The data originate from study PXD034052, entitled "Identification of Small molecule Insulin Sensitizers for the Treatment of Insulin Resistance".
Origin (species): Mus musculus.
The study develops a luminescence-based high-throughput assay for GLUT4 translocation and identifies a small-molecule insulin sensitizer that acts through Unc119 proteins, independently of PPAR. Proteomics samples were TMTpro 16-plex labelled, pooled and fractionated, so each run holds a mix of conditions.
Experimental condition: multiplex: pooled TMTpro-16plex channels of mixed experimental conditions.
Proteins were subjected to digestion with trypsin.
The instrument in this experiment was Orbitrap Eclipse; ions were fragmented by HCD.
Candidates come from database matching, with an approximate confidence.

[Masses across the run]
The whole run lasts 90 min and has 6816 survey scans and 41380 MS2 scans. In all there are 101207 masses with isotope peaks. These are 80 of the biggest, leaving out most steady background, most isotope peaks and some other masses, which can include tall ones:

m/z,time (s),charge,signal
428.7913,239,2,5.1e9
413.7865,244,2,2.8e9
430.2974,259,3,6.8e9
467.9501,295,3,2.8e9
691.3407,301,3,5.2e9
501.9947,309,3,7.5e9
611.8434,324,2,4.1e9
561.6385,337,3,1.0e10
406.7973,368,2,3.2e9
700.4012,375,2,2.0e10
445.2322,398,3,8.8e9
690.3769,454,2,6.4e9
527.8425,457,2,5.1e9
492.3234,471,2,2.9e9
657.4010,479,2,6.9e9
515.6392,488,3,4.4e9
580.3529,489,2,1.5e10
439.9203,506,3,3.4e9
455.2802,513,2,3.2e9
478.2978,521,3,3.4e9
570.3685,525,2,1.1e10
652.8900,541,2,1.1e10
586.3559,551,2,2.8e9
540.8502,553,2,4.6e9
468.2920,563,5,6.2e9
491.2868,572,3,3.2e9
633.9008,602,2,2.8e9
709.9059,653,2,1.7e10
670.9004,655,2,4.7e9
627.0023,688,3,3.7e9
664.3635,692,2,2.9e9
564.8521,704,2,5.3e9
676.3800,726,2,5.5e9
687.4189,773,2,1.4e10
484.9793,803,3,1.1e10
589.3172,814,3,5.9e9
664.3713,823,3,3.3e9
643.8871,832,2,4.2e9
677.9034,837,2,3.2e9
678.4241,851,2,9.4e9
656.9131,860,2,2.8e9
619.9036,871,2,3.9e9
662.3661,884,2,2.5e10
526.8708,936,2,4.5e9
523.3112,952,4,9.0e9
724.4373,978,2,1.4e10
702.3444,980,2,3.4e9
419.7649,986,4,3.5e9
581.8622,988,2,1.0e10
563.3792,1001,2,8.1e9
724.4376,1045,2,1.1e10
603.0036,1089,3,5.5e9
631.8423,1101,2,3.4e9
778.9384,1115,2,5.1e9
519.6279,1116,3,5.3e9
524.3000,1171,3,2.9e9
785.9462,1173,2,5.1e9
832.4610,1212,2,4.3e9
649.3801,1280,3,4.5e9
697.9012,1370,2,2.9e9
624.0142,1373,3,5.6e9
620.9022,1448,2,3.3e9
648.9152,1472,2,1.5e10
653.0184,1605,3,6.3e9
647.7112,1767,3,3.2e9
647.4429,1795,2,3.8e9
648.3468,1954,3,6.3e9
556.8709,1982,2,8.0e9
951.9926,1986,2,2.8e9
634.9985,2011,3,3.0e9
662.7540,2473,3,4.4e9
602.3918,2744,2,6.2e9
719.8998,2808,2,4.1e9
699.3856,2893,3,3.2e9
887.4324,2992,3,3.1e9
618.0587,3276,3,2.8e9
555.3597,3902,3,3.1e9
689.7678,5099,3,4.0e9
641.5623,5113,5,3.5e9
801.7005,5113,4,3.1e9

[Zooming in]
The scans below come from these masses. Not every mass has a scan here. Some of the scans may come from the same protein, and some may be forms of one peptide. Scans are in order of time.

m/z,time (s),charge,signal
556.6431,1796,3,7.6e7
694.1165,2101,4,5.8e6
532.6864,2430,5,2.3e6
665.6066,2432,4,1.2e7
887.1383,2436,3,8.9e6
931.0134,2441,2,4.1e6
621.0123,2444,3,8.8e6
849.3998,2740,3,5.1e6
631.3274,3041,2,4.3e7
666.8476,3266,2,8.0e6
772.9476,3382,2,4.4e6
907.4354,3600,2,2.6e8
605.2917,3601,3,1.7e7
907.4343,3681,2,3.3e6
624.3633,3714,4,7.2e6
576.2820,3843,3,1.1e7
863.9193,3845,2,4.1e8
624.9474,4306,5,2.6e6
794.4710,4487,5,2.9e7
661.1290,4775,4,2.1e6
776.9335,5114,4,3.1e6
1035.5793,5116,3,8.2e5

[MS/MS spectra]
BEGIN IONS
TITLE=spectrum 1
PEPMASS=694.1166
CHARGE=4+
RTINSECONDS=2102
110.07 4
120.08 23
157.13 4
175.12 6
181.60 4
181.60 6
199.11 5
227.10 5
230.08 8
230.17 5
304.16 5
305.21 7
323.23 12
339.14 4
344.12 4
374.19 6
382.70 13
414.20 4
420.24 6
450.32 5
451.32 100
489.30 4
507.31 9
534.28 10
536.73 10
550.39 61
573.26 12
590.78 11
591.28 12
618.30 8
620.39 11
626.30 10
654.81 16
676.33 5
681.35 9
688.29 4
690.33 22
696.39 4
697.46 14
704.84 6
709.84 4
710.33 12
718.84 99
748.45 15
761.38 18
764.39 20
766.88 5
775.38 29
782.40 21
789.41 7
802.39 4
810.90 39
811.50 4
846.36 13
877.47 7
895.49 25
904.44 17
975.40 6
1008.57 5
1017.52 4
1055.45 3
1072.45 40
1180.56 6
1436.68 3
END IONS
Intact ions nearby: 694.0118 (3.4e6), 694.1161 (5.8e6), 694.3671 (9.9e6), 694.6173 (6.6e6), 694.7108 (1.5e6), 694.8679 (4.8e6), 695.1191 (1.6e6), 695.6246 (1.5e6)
Peak identities: 451.32 (y1 +K[TMTpro]); 550.39 (y2 +V); 697.46 (y3 +F); 811.50 (y4 +N); 1180.56 (b8); 590.78 (b8++); 626.30 (b9++ +A); 654.81 (b10++ +G); 690.33 (b11++ +A); 1436.68 (b12 +G); 718.84 (b12++); 775.38 (b13++ +I); 810.90 (b14++ +A); 709.84 (b12-H2O++); 710.33 (b12-NH3++); 766.88 (b13-NH3++); 802.39 (b14-NH3++); 230.08 (int. ND); 344.12 (int. NDN); 414.20 (int. ALND); 110.07 (imm H); 120.08 (imm F); 305.21 (tag ion)
Match: [TMTpro]-NSHSSTFDAGAGIALNDNFVK[TMTpro], secure, 99%

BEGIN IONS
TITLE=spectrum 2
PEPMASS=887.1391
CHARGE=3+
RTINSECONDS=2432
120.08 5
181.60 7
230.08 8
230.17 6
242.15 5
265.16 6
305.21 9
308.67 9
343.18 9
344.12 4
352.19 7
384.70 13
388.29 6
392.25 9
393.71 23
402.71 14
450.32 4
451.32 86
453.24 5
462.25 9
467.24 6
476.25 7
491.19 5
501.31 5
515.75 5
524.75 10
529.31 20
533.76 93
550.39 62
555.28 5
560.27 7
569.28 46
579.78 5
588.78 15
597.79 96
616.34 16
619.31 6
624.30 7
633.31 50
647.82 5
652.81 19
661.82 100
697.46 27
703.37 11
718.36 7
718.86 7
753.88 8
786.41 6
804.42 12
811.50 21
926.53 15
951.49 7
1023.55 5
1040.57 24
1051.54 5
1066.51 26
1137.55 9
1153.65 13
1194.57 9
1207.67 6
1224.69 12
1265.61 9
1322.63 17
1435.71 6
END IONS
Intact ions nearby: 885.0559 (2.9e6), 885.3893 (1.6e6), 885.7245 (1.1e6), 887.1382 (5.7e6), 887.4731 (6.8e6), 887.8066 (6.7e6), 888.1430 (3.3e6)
Relative to scan 1, this peptide measures about 114.04 Da lighter. The peaks in common include that scan's y1, y2, y3 and y4. Moved by the same mass, divided by the ion's charge: that scan's b8 to 1066.51 (b7 here), b8++ to 533.76 (b7++ here), b9++ to 569.28 (b8++ here), b10++ to 597.79 (b9++ here), b11++ to 633.31 (b10++ here).
Peak identities: 451.32 (y1 +K[TMTpro]); 550.39 (y2 +V); 697.46 (y3 +F); 811.50 (y4 +N); 926.53 (y5 +D); 1040.57 (y6 +N); 1153.65 (y7 +L); 1224.69 (y8 +A); 392.25 (b1 +[TMTpro]-S); 529.31 (b2 +H); 265.16 (b2++); 616.34 (b3 +S); 308.67 (b3++); 703.37 (b4 +S); 352.19 (b4++); 804.42 (b5 +T); 402.71 (b5++); 951.49 (b6 +F); 476.25 (b6++); 1066.51 (b7 +D); 533.76 (b7++); 1137.55 (b8 +A); 569.28 (b8++); 1194.57 (b9 +G); 597.79 (b9++); 1265.61 (b10 +A); 633.31 (b10++); 1322.63 (b11 +G); 661.82 (b11++); 1435.71 (b12 +I); 718.36 (b12++); 753.88 (b13++ +A); 1023.55 (y6-NH3); 1207.67 (y8-NH3); 343.18 (b4-H2O++); 786.41 (b5-H2O); 393.71 (b5-H2O++); 467.24 (b6-H2O++); 524.75 (b7-H2O++); 560.27 (b8-H2O++); 588.78 (b9-H2O++); 624.30 (b10-H2O++); 652.81 (b11-H2O++); 501.31 (a2); 230.08 (int. ND); 242.15 (int. AGI); 344.12 (int. NDN); 491.19 (int. NDNF); 120.08 (imm F); 305.21 (tag ion); 718.86 (b12++ isotope)
Match: [TMTpro]-SHSSTFDAGAGIALNDNFVK[TMTpro], secure, 99%

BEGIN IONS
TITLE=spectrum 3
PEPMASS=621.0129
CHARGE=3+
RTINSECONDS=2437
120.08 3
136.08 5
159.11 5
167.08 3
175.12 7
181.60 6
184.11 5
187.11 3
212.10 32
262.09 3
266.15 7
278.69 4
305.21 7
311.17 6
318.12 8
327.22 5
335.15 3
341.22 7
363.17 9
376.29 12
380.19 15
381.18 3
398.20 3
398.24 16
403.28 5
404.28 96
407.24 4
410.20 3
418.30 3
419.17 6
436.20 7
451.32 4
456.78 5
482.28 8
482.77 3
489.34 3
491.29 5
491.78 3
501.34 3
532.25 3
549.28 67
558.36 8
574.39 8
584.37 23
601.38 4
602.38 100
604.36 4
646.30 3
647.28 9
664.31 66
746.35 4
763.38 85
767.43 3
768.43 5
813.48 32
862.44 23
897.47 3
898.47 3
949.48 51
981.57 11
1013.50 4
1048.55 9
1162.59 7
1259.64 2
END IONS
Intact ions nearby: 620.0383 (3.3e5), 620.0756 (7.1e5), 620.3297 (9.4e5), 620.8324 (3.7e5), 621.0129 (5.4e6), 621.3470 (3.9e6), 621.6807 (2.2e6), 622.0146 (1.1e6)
Peak identities: 175.12 (y1 +R); 335.15 (y2 +C[Carbamidomethyl]); 436.20 (y3 +T); 549.28 (y4 +L); 664.31 (y5 +D); 763.38 (y6 +V); 862.44 (y7 +V); 949.48 (y8 +S); 1048.55 (y9 +V); 1162.59 (y10 +N); 1259.64 (y11 +P); 404.28 (b1 +[TMTpro]-V); 501.34 (b2 +P); 602.38 (b3 +T); 813.48 (b5 +PN); 318.12 (y2-NH3); 419.17 (y3-NH3); 532.25 (y4-NH3); 646.30 (y5-H2O); 647.28 (y5-NH3); 746.35 (y6-NH3); 584.37 (b3-H2O); 981.57 (b7-H2O); 376.29 (a1); 574.39 (a3); 159.11 (int. VS-CO); 184.11 (int. PN-CO); 187.11 (int. VS); 212.10 (int. PN); 262.09 (int. TC[Carbamidomethyl]); 311.17 (int. PNV); 398.20 (int. PNVS); 410.20 (int. PTPN); 305.21 (tag ion)
Match: [TMTpro]-VPTPNVSVVDLTC[Carbamidomethyl]R, secure, 99%

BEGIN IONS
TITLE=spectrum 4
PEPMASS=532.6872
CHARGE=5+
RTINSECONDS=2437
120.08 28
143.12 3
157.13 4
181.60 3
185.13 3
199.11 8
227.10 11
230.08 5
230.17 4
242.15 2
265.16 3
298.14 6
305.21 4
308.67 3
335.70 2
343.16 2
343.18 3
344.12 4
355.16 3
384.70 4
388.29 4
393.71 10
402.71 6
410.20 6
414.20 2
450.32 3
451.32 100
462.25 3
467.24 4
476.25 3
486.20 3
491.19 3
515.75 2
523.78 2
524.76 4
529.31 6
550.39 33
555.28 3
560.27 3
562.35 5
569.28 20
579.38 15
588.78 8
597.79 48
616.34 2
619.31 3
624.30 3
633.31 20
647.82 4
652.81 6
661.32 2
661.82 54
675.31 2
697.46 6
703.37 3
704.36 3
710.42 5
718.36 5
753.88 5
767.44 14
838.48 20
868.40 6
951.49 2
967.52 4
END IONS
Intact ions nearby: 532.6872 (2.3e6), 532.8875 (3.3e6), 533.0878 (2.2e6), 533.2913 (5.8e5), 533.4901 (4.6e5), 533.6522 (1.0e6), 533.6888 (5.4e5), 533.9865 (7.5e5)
Same neutral mass as scan 2, in a different charge state and at about the same time. Shared peaks include scan 2's b9++, b10++, b11++, b12++, b13++, y1, y2 and y3.
Peak identities: 451.32 (y1 +K[TMTpro]); 550.39 (y2 +V); 697.46 (y3 +F); 529.31 (b2 +[TMTpro]-SH); 265.16 (b2++); 616.34 (b3 +S); 308.67 (b3++); 703.37 (b4 +S); 402.71 (b5++ +T); 951.49 (b6 +F); 476.25 (b6++); 569.28 (b8++ +DA); 597.79 (b9++ +G); 633.31 (b10++ +A); 661.82 (b11++ +G); 718.36 (b12++ +I); 753.88 (b13++ +A); 343.18 (b4-H2O++); 393.71 (b5-H2O++); 467.24 (b6-H2O++); 524.76 (b7-H2O++); 560.27 (b8-H2O++); 588.78 (b9-H2O++); 624.30 (b10-H2O++); 652.81 (b11-H2O++); 157.13 (int. IA-CO); 185.13 (int. IA); 230.08 (int. ND); 242.15 (int. AGI); 343.16 (int. LND); 344.12 (int. NDN); 414.20 (int. ALND); 491.19 (int. NDNF); 120.08 (imm F); 305.21 (tag ion)
Match: [TMTpro]-SHSSTFDAGAGIALNDNFVK[TMTpro], secure, 99%

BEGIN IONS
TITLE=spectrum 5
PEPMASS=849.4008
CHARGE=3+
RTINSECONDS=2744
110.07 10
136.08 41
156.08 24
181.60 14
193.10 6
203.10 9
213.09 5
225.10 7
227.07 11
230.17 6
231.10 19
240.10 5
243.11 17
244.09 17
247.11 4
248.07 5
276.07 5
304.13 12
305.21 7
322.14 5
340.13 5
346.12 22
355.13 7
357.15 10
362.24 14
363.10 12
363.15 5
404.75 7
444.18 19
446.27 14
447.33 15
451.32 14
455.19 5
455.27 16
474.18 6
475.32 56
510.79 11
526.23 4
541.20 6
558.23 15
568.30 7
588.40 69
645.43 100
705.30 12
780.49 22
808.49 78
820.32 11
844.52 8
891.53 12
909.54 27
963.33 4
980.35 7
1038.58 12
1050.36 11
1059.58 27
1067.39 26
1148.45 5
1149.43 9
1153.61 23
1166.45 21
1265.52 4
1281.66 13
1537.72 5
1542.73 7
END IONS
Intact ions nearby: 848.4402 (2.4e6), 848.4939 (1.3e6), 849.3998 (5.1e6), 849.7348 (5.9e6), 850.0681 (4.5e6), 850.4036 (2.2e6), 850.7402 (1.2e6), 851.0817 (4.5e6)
Peak identities: 156.08 (y1 +H); 243.11 (y2 +S); 357.15 (y3 +N); 444.18 (y4 +S); 558.23 (y5 +N); 705.30 (y6 +F); 820.32 (y7 +D); 980.35 (y8 +C[Carbamidomethyl]); 1067.39 (y9 +S); 1166.45 (y10 +V); 1265.52 (y11 +V); 362.24 (b1 +[TMTpro]-G); 475.32 (b2 +I); 588.40 (b3 +L); 645.43 (b4 +G); 808.49 (b5 +Y); 909.54 (b6 +T); 1038.58 (b7 +E); 1153.61 (b8 +D); 1281.66 (b9 +Q); 225.10 (y2-H2O); 340.13 (y3-NH3); 541.20 (y5-NH3); 963.33 (y8-NH3); 1050.36 (y9-NH3); 1148.45 (y10-H2O); 1149.43 (y10-NH3); 891.53 (b6-H2O); 447.33 (a2); 780.49 (a5); 203.10 (int. TE-CO); 213.09 (int. TE-H2O); 231.10 (int. TE); 244.09 (int. DQ); 248.07 (int. SC[Carbamidomethyl]); 276.07 (int. C[Carbamidomethyl]D); 304.13 (int. GYT-H2O); 322.14 (int. GYT); 346.12 (int. TED); 363.10 (int. SC[Carbamidomethyl]D); 474.18 (int. TEDQ); 110.07 (imm H); 136.08 (imm Y); 305.21 (tag ion)
Match: [TMTpro]-GILGYTEDQVVSC[Carbamidomethyl]DFNSNSH, secure, 99%

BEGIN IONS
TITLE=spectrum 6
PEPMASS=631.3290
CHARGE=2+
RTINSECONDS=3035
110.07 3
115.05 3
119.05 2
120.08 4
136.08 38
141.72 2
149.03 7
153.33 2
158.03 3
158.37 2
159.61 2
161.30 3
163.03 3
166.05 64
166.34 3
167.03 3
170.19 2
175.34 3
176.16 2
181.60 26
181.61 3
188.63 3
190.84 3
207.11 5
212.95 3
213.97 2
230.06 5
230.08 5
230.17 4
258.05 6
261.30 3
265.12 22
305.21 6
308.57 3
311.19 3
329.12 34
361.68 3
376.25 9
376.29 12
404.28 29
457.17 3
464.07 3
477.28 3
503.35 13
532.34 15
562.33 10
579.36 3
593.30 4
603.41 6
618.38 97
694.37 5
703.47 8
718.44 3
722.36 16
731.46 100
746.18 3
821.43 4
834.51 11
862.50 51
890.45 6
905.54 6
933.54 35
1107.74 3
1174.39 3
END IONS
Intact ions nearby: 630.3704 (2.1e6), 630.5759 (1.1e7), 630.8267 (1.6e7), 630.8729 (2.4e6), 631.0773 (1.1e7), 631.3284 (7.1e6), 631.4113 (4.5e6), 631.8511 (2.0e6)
Peak identities: 166.05 (y1 +M[Oxidation]); 329.12 (y2 +Y); 404.28 (b1 +[TMTpro]-V); 503.35 (b2 +V); 618.38 (b3 +D); 731.46 (b4 +L); 862.50 (b5 +M); 933.54 (b6 +A); 265.12 (y2-CH4SO); 376.29 (a1); 703.47 (a4); 834.51 (a5); 905.54 (a6); 136.08 (imm Y); 305.21 (tag ion)
Match: [TMTpro]-VVDLMAYM[Oxidation], secure, 99%

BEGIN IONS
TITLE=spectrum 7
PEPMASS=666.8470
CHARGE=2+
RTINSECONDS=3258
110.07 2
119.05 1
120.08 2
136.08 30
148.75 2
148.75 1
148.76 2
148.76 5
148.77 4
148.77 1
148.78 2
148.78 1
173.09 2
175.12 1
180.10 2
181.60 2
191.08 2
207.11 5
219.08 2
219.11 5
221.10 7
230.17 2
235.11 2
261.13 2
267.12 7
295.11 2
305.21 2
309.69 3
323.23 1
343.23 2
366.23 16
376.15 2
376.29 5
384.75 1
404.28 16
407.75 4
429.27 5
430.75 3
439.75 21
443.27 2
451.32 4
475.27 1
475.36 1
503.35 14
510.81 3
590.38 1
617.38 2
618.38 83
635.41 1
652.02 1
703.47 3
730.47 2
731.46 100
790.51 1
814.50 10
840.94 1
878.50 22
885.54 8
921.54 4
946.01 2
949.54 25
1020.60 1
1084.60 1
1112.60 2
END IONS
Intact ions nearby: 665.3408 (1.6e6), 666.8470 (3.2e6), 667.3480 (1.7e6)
Relative to scan 6, this peptide measures about 71.04 Da heavier. Shared peaks include scan 6's b1, b2, b3 and b4.
Peak identities: 221.10 (y2 +MA); 404.28 (b1 +[TMTpro]-V); 503.35 (b2 +V); 618.38 (b3 +D); 731.46 (b4 +L); 878.50 (b5 +M[Oxidation]); 949.54 (b6 +A); 1112.60 (b7 +Y); 814.50 (b5-CH4SO); 885.54 (b6-CH4SO); 376.29 (a1); 475.36 (a2); 590.38 (a3); 703.47 (a4); 921.54 (a6); 1084.60 (a7); 191.08 (int. M[Oxidation]A-CO); 207.11 (int. AY-CO); 219.08 (int. M[Oxidation]A); 235.11 (int. AY); 261.13 (int. LM[Oxidation]); 267.12 (int. YM-CO); 295.11 (int. YM); 376.15 (int. DLM[Oxidation]); 136.08 (imm Y); 305.21 (tag ion)
Match: [TMTpro]-VVDLM[Oxidation]AYMA, secure, 99%

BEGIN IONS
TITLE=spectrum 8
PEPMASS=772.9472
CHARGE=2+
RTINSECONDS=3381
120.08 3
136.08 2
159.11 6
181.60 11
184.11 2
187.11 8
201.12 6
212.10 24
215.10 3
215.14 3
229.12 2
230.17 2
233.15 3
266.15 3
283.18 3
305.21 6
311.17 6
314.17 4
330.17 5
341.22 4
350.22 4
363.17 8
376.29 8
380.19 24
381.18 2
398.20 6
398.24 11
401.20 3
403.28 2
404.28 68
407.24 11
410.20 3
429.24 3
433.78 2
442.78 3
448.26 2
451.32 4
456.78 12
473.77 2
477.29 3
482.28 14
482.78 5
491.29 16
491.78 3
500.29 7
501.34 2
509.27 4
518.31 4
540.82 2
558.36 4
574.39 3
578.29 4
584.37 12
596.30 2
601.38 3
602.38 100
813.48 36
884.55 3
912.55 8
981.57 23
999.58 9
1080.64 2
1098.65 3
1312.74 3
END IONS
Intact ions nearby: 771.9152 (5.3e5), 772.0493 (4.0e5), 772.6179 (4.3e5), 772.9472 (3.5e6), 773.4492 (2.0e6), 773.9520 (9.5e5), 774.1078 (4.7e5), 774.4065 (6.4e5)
Against scan 3, the neutral mass is about 316.14 Da lighter. The peaks in common include scan 3's b1, b2, b3 and b5. Shifted by that mass: scan 3's y4 to 233.15 (y2 here).
Peak identities: 233.15 (y2 +LT); 404.28 (b1 +[TMTpro]-V); 501.34 (b2 +P); 602.38 (b3 +T); 813.48 (b5 +PN); 912.55 (b6 +V); 999.58 (b7 +S); 1098.65 (b8 +V); 1312.74 (b10 +VD); 215.14 (y2-H2O); 330.17 (y3-H2O); 429.24 (y4-H2O); 584.37 (b3-H2O); 981.57 (b7-H2O); 1080.64 (b8-H2O); 376.29 (a1); 574.39 (a3); 884.55 (a6); 159.11 (int. VS-CO); 184.11 (int. PN-CO); 187.11 (int. VS); 201.12 (int. DL-CO); 212.10 (int. PN); 215.10 (int. VD); 229.12 (int. DL); 311.17 (int. PNV); 314.17 (int. VVD); 398.20 (int. PNVS); 401.20 (int. SVVD); 410.20 (int. PTPN); 509.27 (int. PTPNV); 596.30 (int. PTPNVS); 305.21 (tag ion)
Match: [TMTpro]-VPTPNVSVVDLT, secure, 99%

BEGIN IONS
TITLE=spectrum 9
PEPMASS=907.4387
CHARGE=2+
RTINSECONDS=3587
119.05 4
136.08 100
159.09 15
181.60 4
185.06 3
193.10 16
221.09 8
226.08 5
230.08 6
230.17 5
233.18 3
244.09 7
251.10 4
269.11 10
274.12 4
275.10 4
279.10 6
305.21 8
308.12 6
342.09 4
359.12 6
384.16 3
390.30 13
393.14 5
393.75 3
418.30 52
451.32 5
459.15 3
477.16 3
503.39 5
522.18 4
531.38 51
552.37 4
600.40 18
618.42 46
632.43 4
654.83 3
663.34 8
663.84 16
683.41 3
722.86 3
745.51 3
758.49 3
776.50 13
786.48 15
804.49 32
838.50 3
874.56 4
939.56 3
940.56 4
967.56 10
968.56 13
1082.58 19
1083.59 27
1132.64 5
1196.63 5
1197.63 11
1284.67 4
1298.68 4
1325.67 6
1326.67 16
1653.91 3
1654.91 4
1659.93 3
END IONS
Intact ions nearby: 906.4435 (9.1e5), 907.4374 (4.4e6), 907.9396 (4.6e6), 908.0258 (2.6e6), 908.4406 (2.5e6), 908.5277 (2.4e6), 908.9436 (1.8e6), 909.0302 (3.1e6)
Peak identities: 269.11 (y2 +YS); 418.30 (b1 +[TMTpro]-L); 531.38 (b2 +I); 618.42 (b3 +S); 804.49 (b4 +W); 967.56 (b5 +Y); 1082.58 (b6 +D); 1196.63 (b7 +N); 1325.67 (b8 +E); 251.10 (y2-H2O); 308.12 (y3-H2O); 600.40 (b3-H2O); 786.48 (b4-H2O); 390.30 (a1); 503.39 (a2); 776.50 (a4); 939.56 (a5); 193.10 (int. YG-CO); 221.09 (int. YG); 226.08 (int. NE-H2O); 230.08 (int. DN); 244.09 (int. NE); 274.12 (int. SW); 279.10 (int. YD); 359.12 (int. DNE); 384.16 (int. YGY); 393.14 (int. YDN); 522.18 (int. YDNE); 136.08 (imm Y); 159.09 (imm W); 305.21 (tag ion)
Match: [TMTpro]-LISWYDNEYGYS, secure, 99%

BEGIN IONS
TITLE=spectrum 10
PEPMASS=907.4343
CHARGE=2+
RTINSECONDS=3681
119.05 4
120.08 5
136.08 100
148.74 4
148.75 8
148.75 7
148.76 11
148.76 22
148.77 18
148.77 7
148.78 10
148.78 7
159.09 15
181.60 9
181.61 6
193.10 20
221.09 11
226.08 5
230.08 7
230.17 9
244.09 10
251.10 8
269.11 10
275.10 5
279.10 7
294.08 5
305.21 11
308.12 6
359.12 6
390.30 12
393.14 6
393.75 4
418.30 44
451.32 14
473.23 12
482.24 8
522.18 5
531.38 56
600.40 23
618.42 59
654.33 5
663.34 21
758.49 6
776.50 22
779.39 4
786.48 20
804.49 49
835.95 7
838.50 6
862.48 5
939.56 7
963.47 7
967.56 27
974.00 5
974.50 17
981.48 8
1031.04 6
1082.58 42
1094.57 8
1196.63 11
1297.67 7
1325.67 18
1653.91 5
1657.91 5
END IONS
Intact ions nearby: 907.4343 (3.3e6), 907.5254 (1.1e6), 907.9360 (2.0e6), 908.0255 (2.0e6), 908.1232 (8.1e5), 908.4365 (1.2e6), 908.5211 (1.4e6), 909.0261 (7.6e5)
Same precursor as scan 9, but 2 min later. Shared peaks include scan 9's b2, b3, b4, b5, b6, b7, b8 and y2.
Peak identities: 269.11 (y2 +YS); 418.30 (b1 +[TMTpro]-L); 531.38 (b2 +I); 618.42 (b3 +S); 804.49 (b4 +W); 967.56 (b5 +Y); 1082.58 (b6 +D); 1196.63 (b7 +N); 1325.67 (b8 +E); 251.10 (y2-H2O); 308.12 (y3-H2O); 600.40 (b3-H2O); 786.48 (b4-H2O); 390.30 (a1); 776.50 (a4); 939.56 (a5); 1297.67 (a8); 193.10 (int. YG-CO); 221.09 (int. YG); 226.08 (int. NE-H2O); 230.08 (int. DN); 244.09 (int. NE); 279.10 (int. YD); 359.12 (int. DNE); 393.14 (int. YDN); 522.18 (int. YDNE); 136.08 (imm Y); 159.09 (imm W); 305.21 (tag ion)
Match: [TMTpro]-LISWYDNEYGYS, secure, 99%

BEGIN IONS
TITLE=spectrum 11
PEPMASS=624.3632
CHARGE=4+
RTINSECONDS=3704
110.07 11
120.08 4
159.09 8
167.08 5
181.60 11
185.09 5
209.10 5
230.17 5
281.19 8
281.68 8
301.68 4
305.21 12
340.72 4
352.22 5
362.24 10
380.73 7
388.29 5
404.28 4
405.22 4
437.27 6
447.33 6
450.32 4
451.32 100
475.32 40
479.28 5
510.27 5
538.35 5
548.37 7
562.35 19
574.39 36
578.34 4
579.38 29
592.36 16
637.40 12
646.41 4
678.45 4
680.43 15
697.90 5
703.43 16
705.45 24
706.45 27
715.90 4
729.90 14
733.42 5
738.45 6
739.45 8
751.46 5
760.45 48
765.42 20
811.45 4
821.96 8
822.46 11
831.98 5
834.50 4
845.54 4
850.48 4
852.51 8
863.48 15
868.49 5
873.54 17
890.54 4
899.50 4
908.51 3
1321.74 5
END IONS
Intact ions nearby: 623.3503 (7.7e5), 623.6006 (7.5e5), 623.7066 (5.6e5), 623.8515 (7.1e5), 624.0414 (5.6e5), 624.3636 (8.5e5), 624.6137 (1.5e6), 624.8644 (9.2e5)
Peak identities: 451.32 (y1 +K[TMTpro]); 579.38 (y2 +Q); 680.43 (y3 +T); 340.72 (y3++); 751.46 (y4 +A); 852.51 (y5 +T); 811.45 (y12++); 362.24 (b1 +[TMTpro]-G); 475.32 (b2 +I); 574.39 (b3 +V); 703.43 (b4 +E); 760.45 (b5 +G); 873.54 (b6 +L); 1321.74 (b10); 729.90 (b11++ +H); 765.42 (b12++ +A); 821.96 (b13++ +I); 562.35 (y2-NH3); 281.68 (y2-NH3++); 834.50 (y5-H2O); 578.34 (y8-H2O++); 863.48 (b14-H2O++); 447.33 (a2); 845.54 (a6); 209.10 (int. HA); 110.07 (imm H); 305.21 (tag ion); 822.46 (b13++ isotope)
Match: [TMTpro]-GIVEGLM[Oxidation]TTVHAITATQK[TMTpro], secure, 99%

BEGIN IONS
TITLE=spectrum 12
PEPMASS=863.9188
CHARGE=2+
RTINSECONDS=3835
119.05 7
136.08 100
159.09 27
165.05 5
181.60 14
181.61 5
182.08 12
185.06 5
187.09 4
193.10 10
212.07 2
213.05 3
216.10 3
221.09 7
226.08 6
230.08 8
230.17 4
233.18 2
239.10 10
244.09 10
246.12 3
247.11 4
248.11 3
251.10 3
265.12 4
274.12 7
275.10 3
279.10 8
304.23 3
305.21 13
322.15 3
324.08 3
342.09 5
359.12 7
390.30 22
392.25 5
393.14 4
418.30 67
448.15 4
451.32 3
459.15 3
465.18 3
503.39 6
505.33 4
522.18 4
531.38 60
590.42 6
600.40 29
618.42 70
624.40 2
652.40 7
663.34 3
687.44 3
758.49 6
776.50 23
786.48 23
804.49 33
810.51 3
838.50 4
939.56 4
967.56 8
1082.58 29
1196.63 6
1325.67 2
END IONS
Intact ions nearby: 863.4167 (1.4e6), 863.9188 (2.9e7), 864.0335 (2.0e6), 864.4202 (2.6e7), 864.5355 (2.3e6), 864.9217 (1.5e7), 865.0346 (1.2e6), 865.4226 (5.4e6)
Relative to scan 10, the neutral mass is about 87.03 Da lighter. Shared peaks include that scan's b1, b2, b3, b4, b5, b6, b7 and b8. Moved by the same mass: scan 10's y2 to 182.08 (y1 here).
Peak identities: 182.08 (y1 +Y); 239.10 (y2 +G); 418.30 (b1 +[TMTpro]-L); 531.38 (b2 +I); 618.42 (b3 +S); 804.49 (b4 +W); 967.56 (b5 +Y); 1082.58 (b6 +D); 1196.63 (b7 +N); 1325.67 (b8 +E); 221.09 (y2-H2O); 600.40 (b3-H2O); 786.48 (b4-H2O); 390.30 (a1); 503.39 (a2); 590.42 (a3); 776.50 (a4); 939.56 (a5); 216.10 (int. NE-CO); 226.08 (int. NE-H2O); 230.08 (int. DN); 244.09 (int. NE); 246.12 (int. SW-CO); 251.10 (int. YD-CO); 274.12 (int. SW); 279.10 (int. YD); 359.12 (int. DNE); 393.14 (int. YDN); 465.18 (int. WYD); 522.18 (int. YDNE); 136.08 (imm Y); 159.09 (imm W); 305.21 (tag ion)
Match: [TMTpro]-LISWYDNEYGY, secure, 99%

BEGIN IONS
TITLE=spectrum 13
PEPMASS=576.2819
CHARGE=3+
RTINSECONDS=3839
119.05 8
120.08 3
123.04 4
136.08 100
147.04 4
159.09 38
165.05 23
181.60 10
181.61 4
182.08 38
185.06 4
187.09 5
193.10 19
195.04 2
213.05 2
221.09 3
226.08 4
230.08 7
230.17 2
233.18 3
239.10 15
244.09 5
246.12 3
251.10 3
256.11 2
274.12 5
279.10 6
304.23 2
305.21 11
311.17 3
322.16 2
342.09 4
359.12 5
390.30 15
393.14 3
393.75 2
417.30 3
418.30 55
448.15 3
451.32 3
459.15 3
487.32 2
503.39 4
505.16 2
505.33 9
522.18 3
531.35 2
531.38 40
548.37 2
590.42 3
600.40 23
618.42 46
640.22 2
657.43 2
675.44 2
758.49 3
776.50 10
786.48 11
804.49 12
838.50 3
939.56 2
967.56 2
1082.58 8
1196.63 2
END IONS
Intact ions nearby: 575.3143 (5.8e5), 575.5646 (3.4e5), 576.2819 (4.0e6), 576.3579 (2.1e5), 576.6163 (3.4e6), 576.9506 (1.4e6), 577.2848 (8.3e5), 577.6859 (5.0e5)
Same neutral mass as scan 12, at another charge and at about the same time. The peaks in common include that scan's b2, b3, b4, b5, b6, b7, y1 and y2.
Peak identities: 182.08 (y1 +Y); 239.10 (y2 +G); 418.30 (b1 +[TMTpro]-L); 531.38 (b2 +I); 618.42 (b3 +S); 804.49 (b4 +W); 967.56 (b5 +Y); 1082.58 (b6 +D); 1196.63 (b7 +N); 221.09 (y2-H2O); 600.40 (b3-H2O); 786.48 (b4-H2O); 390.30 (a1); 503.39 (a2); 590.42 (a3); 776.50 (a4); 939.56 (a5); 226.08 (int. NE-H2O); 230.08 (int. DN); 244.09 (int. NE); 246.12 (int. SW-CO); 251.10 (int. YD-CO); 256.11 (int. SW-H2O); 274.12 (int. SW); 279.10 (int. YD); 359.12 (int. DNE); 393.14 (int. YDN); 522.18 (int. YDNE); 136.08 (imm Y); 159.09 (imm W); 305.21 (tag ion)
Match: [TMTpro]-LISWYDNEYGY, secure, 99%

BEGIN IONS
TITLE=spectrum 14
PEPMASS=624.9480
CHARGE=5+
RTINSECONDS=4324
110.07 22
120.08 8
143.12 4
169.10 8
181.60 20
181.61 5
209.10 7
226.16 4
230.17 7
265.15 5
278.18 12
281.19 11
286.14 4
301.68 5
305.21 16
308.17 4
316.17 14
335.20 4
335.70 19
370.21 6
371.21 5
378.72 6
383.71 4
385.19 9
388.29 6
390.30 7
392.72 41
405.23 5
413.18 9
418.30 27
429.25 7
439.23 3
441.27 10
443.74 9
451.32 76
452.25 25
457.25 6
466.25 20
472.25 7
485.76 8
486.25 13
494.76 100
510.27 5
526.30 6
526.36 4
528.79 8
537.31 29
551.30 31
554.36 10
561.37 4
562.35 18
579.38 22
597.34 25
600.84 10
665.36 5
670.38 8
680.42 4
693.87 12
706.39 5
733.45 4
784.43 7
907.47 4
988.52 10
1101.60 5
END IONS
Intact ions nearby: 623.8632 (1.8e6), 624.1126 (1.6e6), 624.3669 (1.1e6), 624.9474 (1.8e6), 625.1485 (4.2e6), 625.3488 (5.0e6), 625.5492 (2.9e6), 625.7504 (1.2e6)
Relative to scan 11, the neutral mass is about 626.28 Da heavier. Shared peaks include that scan's y1, y2 and y3. Shifted by that mass: scan 11's b1 to 988.52 (b6 here), b2 to 1101.60 (b7 here).
Peak identities: 451.32 (y1 +K[TMTpro]); 226.16 (y1++); 579.38 (y2 +Q); 680.42 (y3 +T); 418.30 (b1 +[TMTpro]-I); 278.18 (b2++ +H); 670.38 (b3 +D); 335.70 (b3++); 784.43 (b4 +N); 392.72 (b4++); 466.25 (b5++ +F); 988.52 (b6 +G); 494.76 (b6++); 1101.60 (b7 +I); 551.30 (b7++); 600.84 (b8++ +V); 665.36 (b9++ +E); 693.87 (b10++ +G); 561.37 (y2-H2O); 562.35 (y2-NH3); 733.45 (y4-H2O); 383.71 (b4-H2O++); 457.25 (b5-H2O++); 485.76 (b6-H2O++); 486.25 (b6-NH3++); 390.30 (a1); 209.10 (int. HA); 286.14 (int. VEG); 308.17 (int. VHA); 439.23 (int. TTVH); 110.07 (imm H); 120.08 (imm F); 305.21 (tag ion)
Match: [TMTpro]-IHDNFGIVEGLM[Oxidation]TTVHAITATQK[TMTpro], secure, 98%

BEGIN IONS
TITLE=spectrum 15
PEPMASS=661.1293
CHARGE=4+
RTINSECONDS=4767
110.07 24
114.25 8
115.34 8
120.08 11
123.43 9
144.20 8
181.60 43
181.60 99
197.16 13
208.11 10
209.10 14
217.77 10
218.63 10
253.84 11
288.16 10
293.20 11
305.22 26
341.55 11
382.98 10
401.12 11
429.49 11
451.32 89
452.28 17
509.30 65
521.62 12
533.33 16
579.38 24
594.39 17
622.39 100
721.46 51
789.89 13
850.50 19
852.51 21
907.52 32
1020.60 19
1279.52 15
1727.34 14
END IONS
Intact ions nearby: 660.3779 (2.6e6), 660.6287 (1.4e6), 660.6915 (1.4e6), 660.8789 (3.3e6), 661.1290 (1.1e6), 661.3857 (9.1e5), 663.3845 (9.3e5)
Relative to scan 11, this peptide measures about 147.06 Da heavier. Recurring here: scan 11's y1, y2 and y5. Shifted by that mass: scan 11's b1 to 509.30 (b2 here), b2 to 622.39 (b3 here), b3 to 721.46 (b4 here), b4 to 850.50 (b5 here), b5 to 907.52 (b6 here).
Peak identities: 451.32 (y1 +K[TMTpro]); 579.38 (y2 +Q); 852.51 (y5 +TAT); 452.28 (b1 +[TMTpro]-F); 509.30 (b2 +G); 622.39 (b3 +I); 721.46 (b4 +V); 850.50 (b5 +E); 907.52 (b6 +G); 1020.60 (b7 +L); 594.39 (a3); 209.10 (int. HA); 110.07 (imm H); 120.08 (imm F); 305.22 (tag ion)
Match: [TMTpro]-FGIVEGLM[Oxidation]TTVHAITATQK[TMTpro], secure, 98%

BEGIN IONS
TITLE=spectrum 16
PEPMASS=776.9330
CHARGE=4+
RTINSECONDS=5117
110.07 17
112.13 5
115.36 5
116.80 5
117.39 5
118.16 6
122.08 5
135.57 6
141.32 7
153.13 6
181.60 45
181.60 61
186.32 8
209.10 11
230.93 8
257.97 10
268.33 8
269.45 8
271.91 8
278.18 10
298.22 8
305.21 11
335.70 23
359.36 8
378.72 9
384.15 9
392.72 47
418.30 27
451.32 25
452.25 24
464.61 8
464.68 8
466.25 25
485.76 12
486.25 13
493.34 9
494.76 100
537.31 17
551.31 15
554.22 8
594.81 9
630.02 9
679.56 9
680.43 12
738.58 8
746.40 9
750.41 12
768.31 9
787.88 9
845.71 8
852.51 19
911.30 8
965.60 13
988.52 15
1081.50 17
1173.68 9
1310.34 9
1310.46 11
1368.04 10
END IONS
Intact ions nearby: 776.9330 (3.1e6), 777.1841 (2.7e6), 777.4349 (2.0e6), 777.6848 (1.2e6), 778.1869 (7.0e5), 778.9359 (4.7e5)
Compared with scan 14, the neutral mass is about 16.00 Da lighter. Shared peaks include scan 14's b3++, b4++, b5++, b6, b6++, b7++, y1 and y3.
Peak identities: 451.32 (y1 +K[TMTpro]); 680.43 (y3 +TQ); 852.51 (y5 +TA); 965.60 (y6 +I); 1173.68 (y8 +HA); 418.30 (b1 +[TMTpro]-I); 278.18 (b2++ +H); 335.70 (b3++ +D); 392.72 (b4++ +N); 466.25 (b5++ +F); 988.52 (b6 +G); 494.76 (b6++); 551.31 (b7++ +I); 750.41 (b11++); 485.76 (b6-H2O++); 486.25 (b6-NH3++); 209.10 (int. HA); 110.07 (imm H); 305.21 (tag ion)
Match: [TMTpro]-IHDNFGIVEGLMTTVHAITATQK[TMTpro], secure, 99%

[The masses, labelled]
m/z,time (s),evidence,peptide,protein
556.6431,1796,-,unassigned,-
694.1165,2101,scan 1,[TMTpro]-NSHSSTFDAGAGIALNDNFVK[TMTpro],Gapdh
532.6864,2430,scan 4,[TMTpro]-SHSSTFDAGAGIALNDNFVK[TMTpro],Gapdh
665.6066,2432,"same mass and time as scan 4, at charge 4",[TMTpro]-SHSSTFDAGAGIALNDNFVK[TMTpro],Gapdh
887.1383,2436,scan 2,[TMTpro]-SHSSTFDAGAGIALNDNFVK[TMTpro],Gapdh
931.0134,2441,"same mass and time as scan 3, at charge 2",[TMTpro]-VPTPNVSVVDLTC[Carbamidomethyl]R,Gapdh (or a close relative)
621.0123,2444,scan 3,[TMTpro]-VPTPNVSVVDLTC[Carbamidomethyl]R,Gapdh (or a close relative)
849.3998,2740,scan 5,[TMTpro]-GILGYTEDQVVSC[Carbamidomethyl]DFNSNSH,Gapdh
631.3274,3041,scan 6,[TMTpro]-VVDLMAYM[Oxidation],Gapdh
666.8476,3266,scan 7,[TMTpro]-VVDLM[Oxidation]AYMA,Gapdh
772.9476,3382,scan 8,[TMTpro]-VPTPNVSVVDLT,Gapdh (or a close relative)
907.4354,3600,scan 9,[TMTpro]-LISWYDNEYGYS,Gapdh
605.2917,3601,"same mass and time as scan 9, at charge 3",[TMTpro]-LISWYDNEYGYS,Gapdh
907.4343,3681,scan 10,[TMTpro]-LISWYDNEYGYS,Gapdh
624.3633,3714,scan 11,[TMTpro]-GIVEGLM[Oxidation]TTVHAITATQK[TMTpro],Gapdh
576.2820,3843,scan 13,[TMTpro]-LISWYDNEYGY,Gapdh
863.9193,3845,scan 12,[TMTpro]-LISWYDNEYGY,Gapdh
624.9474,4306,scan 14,[TMTpro]-IHDNFGIVEGLM[Oxidation]TTVHAITATQK[TMTpro],Gapdh
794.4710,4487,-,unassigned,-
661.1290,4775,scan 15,[TMTpro]-FGIVEGLM[Oxidation]TTVHAITATQK[TMTpro],Gapdh
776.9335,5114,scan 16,[TMTpro]-IHDNFGIVEGLMTTVHAITATQK[TMTpro],Gapdh
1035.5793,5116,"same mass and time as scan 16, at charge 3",[TMTpro]-IHDNFGIVEGLMTTVHAITATQK[TMTpro],Gapdh

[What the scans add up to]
- Scans 1, 2, 3, 4, 5, 6, 7, 8, 9, 10, 11, 12, 13, 14, 15 and 16: 12 peptides of Glyceraldehyde-3-phosphate dehydrogenase (Gapdh, P16858). These scans cover residues 162-184, 233-246, 270-319 and 322-330 of its 333 residues. 2 of the peptides could also come from a close relative.